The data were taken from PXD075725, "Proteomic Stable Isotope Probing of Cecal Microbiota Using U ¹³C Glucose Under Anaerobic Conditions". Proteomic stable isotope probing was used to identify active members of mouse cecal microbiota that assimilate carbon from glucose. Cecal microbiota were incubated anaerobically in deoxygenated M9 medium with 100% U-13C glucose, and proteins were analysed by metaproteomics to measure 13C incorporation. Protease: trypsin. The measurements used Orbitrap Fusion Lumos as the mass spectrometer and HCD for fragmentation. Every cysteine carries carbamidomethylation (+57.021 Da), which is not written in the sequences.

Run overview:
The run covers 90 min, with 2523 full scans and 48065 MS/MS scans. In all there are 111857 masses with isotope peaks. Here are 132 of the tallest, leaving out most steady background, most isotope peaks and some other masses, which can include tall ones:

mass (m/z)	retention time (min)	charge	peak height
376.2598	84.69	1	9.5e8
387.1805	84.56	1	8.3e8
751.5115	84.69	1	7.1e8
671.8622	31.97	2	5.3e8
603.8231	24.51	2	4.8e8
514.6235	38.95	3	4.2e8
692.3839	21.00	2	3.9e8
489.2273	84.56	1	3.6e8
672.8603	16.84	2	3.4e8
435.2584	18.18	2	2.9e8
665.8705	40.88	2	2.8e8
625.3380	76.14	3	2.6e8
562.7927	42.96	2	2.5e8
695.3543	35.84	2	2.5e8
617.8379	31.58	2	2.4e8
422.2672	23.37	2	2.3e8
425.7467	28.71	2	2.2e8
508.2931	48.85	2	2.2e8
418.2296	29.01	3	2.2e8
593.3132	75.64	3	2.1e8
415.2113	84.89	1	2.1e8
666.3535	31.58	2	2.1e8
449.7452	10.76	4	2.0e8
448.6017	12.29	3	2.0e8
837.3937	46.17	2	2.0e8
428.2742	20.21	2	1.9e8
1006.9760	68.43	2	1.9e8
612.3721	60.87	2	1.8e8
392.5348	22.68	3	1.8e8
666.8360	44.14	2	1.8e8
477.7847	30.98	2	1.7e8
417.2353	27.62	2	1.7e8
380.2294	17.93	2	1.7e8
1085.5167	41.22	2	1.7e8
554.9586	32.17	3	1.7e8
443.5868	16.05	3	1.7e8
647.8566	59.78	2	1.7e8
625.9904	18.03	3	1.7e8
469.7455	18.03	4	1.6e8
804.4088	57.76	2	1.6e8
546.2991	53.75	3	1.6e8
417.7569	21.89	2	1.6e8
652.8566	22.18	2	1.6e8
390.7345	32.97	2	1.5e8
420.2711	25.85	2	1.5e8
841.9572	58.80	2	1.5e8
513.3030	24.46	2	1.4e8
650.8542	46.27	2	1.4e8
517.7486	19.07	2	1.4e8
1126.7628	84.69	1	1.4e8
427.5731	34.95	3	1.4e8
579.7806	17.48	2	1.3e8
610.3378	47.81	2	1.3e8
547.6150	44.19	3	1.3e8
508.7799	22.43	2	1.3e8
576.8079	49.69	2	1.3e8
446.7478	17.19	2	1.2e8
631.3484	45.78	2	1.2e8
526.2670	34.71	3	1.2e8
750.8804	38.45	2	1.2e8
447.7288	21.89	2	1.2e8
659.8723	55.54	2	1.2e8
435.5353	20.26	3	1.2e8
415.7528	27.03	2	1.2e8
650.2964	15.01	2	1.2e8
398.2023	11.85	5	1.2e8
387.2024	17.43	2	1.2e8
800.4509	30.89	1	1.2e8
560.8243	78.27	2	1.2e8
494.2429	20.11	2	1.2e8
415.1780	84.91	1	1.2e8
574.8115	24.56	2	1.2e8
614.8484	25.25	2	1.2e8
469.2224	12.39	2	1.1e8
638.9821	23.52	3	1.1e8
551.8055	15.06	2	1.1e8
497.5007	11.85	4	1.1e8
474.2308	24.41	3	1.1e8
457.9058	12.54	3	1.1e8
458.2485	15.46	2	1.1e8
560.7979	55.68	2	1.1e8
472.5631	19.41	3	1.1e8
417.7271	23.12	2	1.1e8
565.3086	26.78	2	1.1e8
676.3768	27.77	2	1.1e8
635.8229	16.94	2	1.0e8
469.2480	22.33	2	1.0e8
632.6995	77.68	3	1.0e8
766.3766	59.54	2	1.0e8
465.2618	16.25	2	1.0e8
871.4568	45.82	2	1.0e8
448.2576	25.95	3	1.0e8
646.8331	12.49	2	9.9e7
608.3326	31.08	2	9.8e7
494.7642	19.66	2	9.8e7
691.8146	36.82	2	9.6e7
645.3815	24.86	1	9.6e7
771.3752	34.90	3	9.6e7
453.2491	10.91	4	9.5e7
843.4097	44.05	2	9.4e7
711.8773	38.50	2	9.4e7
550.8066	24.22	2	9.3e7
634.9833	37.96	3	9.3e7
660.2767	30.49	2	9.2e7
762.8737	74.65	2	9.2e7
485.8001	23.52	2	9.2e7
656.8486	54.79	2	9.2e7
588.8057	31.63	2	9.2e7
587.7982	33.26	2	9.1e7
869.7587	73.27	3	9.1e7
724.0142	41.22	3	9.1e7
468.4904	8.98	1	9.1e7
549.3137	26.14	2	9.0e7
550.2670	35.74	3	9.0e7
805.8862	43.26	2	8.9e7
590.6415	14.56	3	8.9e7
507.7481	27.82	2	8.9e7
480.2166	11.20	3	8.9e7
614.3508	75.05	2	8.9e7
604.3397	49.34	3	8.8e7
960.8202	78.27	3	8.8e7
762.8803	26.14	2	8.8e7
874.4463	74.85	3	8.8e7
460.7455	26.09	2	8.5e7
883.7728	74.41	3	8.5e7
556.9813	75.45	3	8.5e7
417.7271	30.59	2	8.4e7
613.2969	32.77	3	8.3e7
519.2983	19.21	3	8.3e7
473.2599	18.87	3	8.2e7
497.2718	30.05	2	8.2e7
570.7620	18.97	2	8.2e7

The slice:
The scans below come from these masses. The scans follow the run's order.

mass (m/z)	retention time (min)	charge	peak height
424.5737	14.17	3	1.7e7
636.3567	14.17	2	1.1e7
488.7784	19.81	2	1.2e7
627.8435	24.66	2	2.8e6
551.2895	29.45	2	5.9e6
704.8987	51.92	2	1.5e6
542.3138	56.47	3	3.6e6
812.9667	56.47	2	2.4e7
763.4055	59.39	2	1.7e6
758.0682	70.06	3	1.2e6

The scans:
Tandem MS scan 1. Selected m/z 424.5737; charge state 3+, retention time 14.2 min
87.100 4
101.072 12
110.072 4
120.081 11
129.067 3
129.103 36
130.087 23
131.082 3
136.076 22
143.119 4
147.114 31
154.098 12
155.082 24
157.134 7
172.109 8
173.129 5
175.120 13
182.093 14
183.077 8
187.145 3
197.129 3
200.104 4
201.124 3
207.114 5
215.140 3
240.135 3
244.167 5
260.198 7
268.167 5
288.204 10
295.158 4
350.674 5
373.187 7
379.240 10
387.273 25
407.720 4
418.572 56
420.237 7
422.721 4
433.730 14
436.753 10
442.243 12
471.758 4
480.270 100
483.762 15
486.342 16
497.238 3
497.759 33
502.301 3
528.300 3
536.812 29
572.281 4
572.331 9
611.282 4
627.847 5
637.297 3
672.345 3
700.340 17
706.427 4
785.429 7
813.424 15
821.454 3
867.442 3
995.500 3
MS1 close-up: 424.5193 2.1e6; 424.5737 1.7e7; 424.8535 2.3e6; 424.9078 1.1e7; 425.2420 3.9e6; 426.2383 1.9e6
Identified fragments: y1 +K (147.114); y2 +I (260.198); y4 +NQ (502.301); y6++ +RV (379.240); y7++ +D (436.753); y8++ +S (480.270); y9++ +I (536.812); y10++ +A (572.331); b2 +QA (200.104); y1-H2O (129.103); y1-NH3 (130.087); y8-NH3++ (471.758); y9-NH3++ (528.300); b2-H2O (182.093); b2-NH3 (183.077); b5-H2O (497.238); b8-NH3 (867.442); b8-H2O++ (433.730); b9-NH3 (995.500); b9-H2O++ (497.759); a1 (101.072); a2 (172.109); prec-H2O+++ (418.572); IS-CO internal (173.129); IS internal (201.124)
Sequences that fit:
  QAISDRVNQIK	firm, 99%

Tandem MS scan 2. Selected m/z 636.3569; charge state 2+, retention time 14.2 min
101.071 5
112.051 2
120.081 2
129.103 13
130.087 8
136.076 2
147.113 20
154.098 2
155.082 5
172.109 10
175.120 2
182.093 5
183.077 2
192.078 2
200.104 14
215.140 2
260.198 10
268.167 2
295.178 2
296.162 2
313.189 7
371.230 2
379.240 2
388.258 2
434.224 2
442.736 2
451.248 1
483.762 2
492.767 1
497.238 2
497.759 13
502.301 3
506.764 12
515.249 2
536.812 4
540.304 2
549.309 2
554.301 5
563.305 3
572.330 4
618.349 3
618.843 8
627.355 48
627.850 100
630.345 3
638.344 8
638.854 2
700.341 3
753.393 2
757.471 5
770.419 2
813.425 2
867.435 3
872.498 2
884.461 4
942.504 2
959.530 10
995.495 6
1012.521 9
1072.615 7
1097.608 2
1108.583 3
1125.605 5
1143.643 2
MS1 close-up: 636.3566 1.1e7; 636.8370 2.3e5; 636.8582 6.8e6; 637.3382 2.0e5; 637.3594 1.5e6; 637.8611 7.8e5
Same neutral mass as scan 1, at another charge and at about the same time. The peaks in common include scan 1's b2, y1, y2, y4, y6++, y9++ and y10++.
Identified fragments: y1 +K (147.113); y2 +I (260.198); y3 +Q (388.258); y4 +N (502.301); y6 +RV (757.471); y6++ (379.240); y7 +D (872.498); y8 +S (959.530); y9 +I (1072.615); y9++ (536.812); y10 +A (1143.643); y10++ (572.330); b2 +QA (200.104); b3 +I (313.189); b5 +SD (515.249); b7 +RV (770.419); b8 +N (884.461); b8++ (442.736); b9 +Q (1012.521); b9++ (506.764); b10 +I (1125.605); b10++ (563.305); y1-H2O (129.103); y1-NH3 (130.087); y3-NH3 (371.230); y8-NH3 (942.504); b2-H2O (182.093); b2-NH3 (183.077); b3-H2O (295.178); b3-NH3 (296.162); b5-H2O (497.238); b7-NH3 (753.393); b8-NH3 (867.435); b8-NH3++ (434.224); b9-NH3 (995.495); b9-H2O++ (497.759); b10-NH3 (1108.583); b10-H2O++ (554.301); a1 (101.071); a2 (172.109); a10 (1097.608); prec-H2O++ (627.355); prec-NH3++ (627.850)
Sequences that fit:
  QAISDRVNQIK	firm, 99%

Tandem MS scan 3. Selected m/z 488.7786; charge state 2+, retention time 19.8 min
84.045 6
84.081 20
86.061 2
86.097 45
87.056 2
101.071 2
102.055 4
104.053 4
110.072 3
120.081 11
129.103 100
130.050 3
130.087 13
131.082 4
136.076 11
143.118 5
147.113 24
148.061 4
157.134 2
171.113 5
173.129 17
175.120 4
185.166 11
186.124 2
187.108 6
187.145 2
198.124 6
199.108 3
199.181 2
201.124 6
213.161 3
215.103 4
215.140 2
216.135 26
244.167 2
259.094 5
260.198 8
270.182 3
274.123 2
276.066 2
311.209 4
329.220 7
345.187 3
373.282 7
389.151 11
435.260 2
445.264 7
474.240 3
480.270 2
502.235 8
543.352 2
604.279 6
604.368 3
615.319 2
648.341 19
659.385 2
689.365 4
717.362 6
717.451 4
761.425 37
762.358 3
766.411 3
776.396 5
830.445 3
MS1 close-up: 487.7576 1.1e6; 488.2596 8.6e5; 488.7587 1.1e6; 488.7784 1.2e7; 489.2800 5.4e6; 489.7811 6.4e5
Identified fragments: y1 +K (147.113); y2 +L (260.198); y3 +I (373.282); y5 +CD (648.341); y6 +I (761.425); y7++ +K (445.264); b2 +SK (216.135); b3 +I (329.220); b5 +CD (604.279); b6 +I (717.362); b7 +L (830.445); y1-H2O (129.103); y1-NH3 (130.087); b2-H2O (198.124); b2-NH3 (199.108); b3-H2O (311.209); a6 (689.365); prec-NH3++ (480.270); IC internal (274.123); CD internal (276.066); ICD internal (389.151); ICDI internal (502.235); immonium K-NH3 (84.081); immonium L/I (86.097)
Sequences that fit:
  SKICDILK	firm, 99%

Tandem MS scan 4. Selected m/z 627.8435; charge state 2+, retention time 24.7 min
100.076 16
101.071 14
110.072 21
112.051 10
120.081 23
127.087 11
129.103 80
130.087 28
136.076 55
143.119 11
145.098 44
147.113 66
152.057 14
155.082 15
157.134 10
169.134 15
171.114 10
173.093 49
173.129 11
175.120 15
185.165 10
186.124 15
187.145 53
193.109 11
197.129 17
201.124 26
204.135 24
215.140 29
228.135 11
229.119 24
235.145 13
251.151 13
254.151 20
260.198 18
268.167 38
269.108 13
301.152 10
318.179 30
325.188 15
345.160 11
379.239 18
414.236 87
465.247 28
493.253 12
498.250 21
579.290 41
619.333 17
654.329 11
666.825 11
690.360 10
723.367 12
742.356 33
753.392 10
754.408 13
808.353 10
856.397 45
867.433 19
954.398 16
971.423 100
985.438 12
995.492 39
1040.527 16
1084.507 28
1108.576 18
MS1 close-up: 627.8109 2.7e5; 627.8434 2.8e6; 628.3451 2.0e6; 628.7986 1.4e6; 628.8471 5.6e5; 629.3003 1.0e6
Against scan 2, the neutral mass is about 17.03 Da lighter. Shared peaks include scan 2's y1, y2 and y6++. Moved by the same mass, divided by the ion's charge: scan 2's b7 to 753.392, b8 to 867.433, b9 to 995.492, b9++ to 498.250, b10 to 1108.576.
Identified fragments: y1 +K (147.113); y2 +I (260.198); y6++ (379.239); b6 (654.329); b7 +V (753.392); b8 +N (867.433); b9 +Q (995.492); b9++ (498.250); b10 +I (1108.576); y1-H2O (129.103); y1-NH3 (130.087); a2 (155.082); a3 (268.167); prec-NH3++ (619.333); immonium Q (101.071)
Sequences that fit:
  [Gln->pyro-Glu]-QAISDRVNQIK	firm, 99%

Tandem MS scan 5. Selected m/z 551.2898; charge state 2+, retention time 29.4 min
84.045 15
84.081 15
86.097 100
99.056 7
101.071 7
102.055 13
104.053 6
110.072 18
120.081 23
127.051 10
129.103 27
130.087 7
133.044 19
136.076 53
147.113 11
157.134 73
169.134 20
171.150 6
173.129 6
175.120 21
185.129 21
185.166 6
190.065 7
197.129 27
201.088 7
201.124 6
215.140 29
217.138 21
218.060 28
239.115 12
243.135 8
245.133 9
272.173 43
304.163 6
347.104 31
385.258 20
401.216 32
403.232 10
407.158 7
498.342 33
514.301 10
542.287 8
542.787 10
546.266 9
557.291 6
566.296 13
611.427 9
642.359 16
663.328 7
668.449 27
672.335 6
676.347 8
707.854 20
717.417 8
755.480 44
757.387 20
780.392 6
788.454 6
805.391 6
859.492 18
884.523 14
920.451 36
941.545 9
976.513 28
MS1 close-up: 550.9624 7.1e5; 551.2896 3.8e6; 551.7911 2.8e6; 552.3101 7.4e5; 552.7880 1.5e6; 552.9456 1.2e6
Identified fragments: y1 +R (175.120); y2 +P (272.173); y3 +L (385.258); y4 +L (498.342); y5 +I (611.427); y6 +G (668.449); y7 +S (755.480); y8 +E (884.523); y9 +G (941.545); b2 +CG (218.060); b3 +E (347.104); a1 (133.044); a2 (190.065); prec-H2O++ (542.287); immonium E-H2O (84.045); immonium L/I (86.097); immonium E (102.055); prec-H2O++ M+1 (542.787)
Sequences that fit:
  CGESGILLPR	firm, 99%

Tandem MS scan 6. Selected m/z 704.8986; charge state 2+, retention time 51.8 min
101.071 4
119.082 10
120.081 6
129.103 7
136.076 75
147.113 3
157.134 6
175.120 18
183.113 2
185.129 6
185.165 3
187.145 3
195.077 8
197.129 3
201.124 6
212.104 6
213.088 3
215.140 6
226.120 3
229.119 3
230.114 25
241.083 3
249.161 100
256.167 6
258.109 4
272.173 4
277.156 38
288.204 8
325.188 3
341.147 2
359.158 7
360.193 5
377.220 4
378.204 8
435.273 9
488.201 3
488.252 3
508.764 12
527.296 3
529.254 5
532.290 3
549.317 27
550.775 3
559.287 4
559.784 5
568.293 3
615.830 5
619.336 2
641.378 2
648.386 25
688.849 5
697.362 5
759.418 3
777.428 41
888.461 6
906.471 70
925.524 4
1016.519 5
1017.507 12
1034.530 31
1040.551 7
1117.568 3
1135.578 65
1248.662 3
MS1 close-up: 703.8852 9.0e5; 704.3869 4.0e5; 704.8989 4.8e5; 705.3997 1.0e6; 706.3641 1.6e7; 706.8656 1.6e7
Identified fragments: y1 +R (175.120); y2 +P (272.173); y6 (641.378); y10 (925.524); y11 +D (1040.551); b2 +LA (185.129); b3 +A (256.167); a2 (157.134)
Sequences that fit:
  LAAIDGGGLANAIPR	good, 90%

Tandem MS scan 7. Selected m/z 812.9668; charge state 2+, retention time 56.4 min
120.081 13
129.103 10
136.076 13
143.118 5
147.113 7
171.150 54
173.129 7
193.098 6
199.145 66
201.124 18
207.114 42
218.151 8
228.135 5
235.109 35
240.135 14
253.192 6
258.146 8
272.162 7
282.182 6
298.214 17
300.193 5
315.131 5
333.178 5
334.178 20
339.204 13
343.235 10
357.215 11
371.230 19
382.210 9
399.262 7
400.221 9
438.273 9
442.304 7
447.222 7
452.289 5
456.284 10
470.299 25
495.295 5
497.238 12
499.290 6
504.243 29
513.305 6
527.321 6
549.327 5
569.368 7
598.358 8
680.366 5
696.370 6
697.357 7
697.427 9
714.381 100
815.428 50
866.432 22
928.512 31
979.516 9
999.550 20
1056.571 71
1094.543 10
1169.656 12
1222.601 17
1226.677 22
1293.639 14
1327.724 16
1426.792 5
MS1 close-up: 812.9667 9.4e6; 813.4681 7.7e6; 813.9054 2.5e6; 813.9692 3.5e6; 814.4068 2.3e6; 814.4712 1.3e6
Identified fragments: y1 +K (147.113); y2 +A (218.151); y3 +D (333.178); y4 +N (447.222); y5 +G (504.243); y7 +PI (714.381); y8 +T (815.428); y9 +L (928.512); y10 +A (999.550); y11 +G (1056.571); y12 +L (1169.656); y13 +G (1226.677); y14 +T (1327.724); y15 +V (1426.792); b2 +VV (199.145); b3 +V (298.214); b4 +T (399.262); b5 +G (456.284); b6 +L (569.368); b8 +GA (697.427); y1-H2O (129.103); y2-NH3 (201.124); y7-H2O (696.370); y7-NH3 (697.357); b5-H2O (438.273); a2 (171.150); GLG internal (228.135); VTG-H2O internal (240.135); VTG internal (258.146); TGL internal (272.162); VVT-H2O internal (282.182); VVT internal (300.193); VVTG internal (357.215); VTGL internal (371.230); PIGN internal (382.210); PIGND internal (497.238)
Sequences that fit:
  VVVTGLGALTPIGNDAK	firm, 99%

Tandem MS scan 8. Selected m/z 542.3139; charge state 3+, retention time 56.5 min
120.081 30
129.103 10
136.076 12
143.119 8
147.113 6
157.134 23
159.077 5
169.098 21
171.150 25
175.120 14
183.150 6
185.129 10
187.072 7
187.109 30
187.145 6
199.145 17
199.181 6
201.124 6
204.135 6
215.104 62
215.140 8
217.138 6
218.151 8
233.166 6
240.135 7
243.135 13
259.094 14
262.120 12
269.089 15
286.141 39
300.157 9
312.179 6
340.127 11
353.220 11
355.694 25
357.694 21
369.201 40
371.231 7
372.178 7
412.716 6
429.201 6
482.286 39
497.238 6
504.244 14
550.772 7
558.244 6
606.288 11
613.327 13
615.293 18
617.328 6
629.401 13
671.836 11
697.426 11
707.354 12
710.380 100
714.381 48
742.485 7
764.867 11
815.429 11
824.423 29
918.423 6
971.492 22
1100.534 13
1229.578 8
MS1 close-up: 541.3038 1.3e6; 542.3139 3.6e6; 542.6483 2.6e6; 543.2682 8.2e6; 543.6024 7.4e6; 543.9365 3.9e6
Same neutral mass as scan 7, at another charge and at about the same time. Recurring here: scan 7's b2, b8, y1, y2, y5, y7 and y8.
Identified fragments: y1 +K (147.113); y2 +A (218.151); y5 +GND (504.244); y6 +I (617.328); y7 +P (714.381); y7++ (357.694); y8 +T (815.429); b2 +VV (199.145); b8 (697.426); y1-H2O (129.103); y2-NH3 (201.124); a2 (171.150)
Sequences that fit:
  VVVTGLGALTPIGNDAK	firm, 99%
Looks chimeric with: VDALEEFNPMLGHR/3 at m/z 543.27, with y1 (175.120); b2 (215.104); b3 (286.141); y2 (312.179); y3 (369.201); y4 (482.286); y5 (613.327); y6 (710.380); y7 (824.423); b8 (918.423); y8 (971.492); y9 (1100.534); y10 (1229.578)

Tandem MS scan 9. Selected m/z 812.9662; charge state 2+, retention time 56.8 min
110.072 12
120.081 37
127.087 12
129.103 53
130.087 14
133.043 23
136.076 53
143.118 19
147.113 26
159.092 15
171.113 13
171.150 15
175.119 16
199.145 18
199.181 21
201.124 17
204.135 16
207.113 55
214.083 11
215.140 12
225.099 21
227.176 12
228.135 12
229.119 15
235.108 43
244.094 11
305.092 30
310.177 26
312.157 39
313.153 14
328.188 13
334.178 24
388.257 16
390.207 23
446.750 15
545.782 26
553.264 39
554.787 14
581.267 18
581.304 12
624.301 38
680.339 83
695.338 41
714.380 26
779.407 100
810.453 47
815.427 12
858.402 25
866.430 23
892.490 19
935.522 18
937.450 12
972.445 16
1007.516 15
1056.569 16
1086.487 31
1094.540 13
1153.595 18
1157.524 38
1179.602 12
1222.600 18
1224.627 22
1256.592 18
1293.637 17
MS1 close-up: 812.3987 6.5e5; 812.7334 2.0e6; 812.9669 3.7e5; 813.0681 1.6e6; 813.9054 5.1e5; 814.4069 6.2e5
The same precursor as scan 7 and at about the same time. The peaks in common include scan 7's b2, y1, y7, y8 and y11.
Identified fragments: y1 +K (147.113); y7 (714.380); y8 +T (815.427); y11 +GAL (1056.569); b2 +VV (199.145); y1-H2O (129.103); y1-NH3 (130.087); y2-NH3 (201.124); a2 (171.150)
Sequences that fit:
  VVVTGLGALTPIGNDAK	good, 90%
Looks chimeric with: SHGLDAVVLDTAVANNYAAGGEYK/3 at m/z 812.40, with b2 (225.099); y2 (310.177); y5 (553.264); b6 (581.267); y6 (624.301); b7 (680.339); y7 (695.338); b8 (779.407); y8 (858.402); b9 (892.490); y9 (972.445); b10 (1007.516); y10 (1086.487); y11 (1157.524); b12 (1179.602); y12 (1256.592)

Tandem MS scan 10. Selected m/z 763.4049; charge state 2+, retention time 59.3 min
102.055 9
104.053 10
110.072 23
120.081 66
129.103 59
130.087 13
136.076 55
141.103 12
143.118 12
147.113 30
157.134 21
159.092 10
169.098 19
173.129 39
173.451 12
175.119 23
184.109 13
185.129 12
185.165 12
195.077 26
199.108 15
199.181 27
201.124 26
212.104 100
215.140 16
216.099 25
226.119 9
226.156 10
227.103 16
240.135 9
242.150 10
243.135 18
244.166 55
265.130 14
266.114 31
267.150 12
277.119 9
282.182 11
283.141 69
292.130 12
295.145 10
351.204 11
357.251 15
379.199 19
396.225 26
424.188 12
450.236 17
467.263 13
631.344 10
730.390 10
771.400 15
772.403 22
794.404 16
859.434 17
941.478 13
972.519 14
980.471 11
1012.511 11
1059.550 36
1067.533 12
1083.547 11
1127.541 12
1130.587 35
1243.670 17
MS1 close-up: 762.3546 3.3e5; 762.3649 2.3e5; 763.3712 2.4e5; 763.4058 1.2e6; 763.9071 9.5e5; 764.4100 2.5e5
Identified fragments: y1 +K (147.113); y2 +P (244.166); y3 +L (357.251); y6 +NMQ (730.390); y7 +E (859.434); y8 +L (972.519); y9 +S (1059.550); y10 +A (1130.587); y11 +L (1243.670); b2 +NP (212.104); b3 +A (283.141); b4 +L (396.225); b5 +A (467.263); y1-H2O (129.103); y1-NH3 (130.087); y2-H2O (226.156); b2-NH3 (195.077); b3-H2O (265.130); b3-NH3 (266.114); b4-NH3 (379.199); b5-NH3 (450.236); a2 (184.109); PA-CO internal (141.103); AL-CO internal (157.134); PA internal (169.098); SL-CO internal (173.129); AL internal (185.129); SL internal (201.124); LE-CO internal (215.140); QL internal (242.150); LE internal (243.135); PAL internal (282.182); immonium E (102.055); immonium M (104.053)
Sequences that fit:
  NPALASLENMQLPK	firm, 99%

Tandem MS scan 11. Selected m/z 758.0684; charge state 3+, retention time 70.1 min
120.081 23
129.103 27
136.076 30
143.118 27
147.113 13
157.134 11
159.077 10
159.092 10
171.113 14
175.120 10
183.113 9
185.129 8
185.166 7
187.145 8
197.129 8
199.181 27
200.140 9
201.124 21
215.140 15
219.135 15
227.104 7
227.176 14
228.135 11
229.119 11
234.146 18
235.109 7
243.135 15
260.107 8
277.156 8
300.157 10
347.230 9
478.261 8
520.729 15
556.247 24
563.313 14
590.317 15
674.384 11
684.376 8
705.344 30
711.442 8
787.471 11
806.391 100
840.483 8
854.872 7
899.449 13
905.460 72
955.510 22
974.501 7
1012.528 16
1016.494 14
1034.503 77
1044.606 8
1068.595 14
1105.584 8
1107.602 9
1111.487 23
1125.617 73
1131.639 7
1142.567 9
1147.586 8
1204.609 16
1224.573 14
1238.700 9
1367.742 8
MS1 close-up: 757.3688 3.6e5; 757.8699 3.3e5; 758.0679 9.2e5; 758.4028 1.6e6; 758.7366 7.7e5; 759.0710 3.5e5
Identified fragments: y1 +K (147.113); y2 +S (234.146); y3 +L (347.230); y5 +NE (590.317); y6 +D (705.344); y7 +T (806.391); y8 +V (905.460); y9 +E (1034.503); y10 +I (1147.586); y11 +G (1204.609); b2 +LI (227.176); b6 (711.442); b7 +E (840.483); b8 +D (955.510); b8++ (478.261); b9 +L (1068.595); b10 +G (1125.617); b10++ (563.313); b11 +I (1238.700); b12 +E (1367.742); b12++ (684.376); y1-H2O (129.103); y9-H2O (1016.494); b10-H2O (1107.602); a2 (199.181); LG-CO internal (143.118); LG internal (171.113); VT-H2O internal (183.113); IN-CO internal (200.140); VT internal (201.124); EI-CO internal (215.140); IN internal (228.135); DL internal (229.119); EI internal (243.135); GIE internal (300.157)
Sequences that fit:
  LINKEIEDLGIEVTDNELSK	firm, 99%

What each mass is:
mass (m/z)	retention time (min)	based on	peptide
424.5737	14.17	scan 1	QAISDRVNQIK
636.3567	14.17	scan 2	QAISDRVNQIK
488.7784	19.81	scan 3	SKICDILK
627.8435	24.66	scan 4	[Gln->pyro-Glu]-QAISDRVNQIK
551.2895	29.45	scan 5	CGESGILLPR
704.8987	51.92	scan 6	LAAIDGGGLANAIPR
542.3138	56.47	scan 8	VVVTGLGALTPIGNDAK
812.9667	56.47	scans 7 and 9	VVVTGLGALTPIGNDAK
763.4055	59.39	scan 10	NPALASLENMQLPK
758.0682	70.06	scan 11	LINKEIEDLGIEVTDNELSK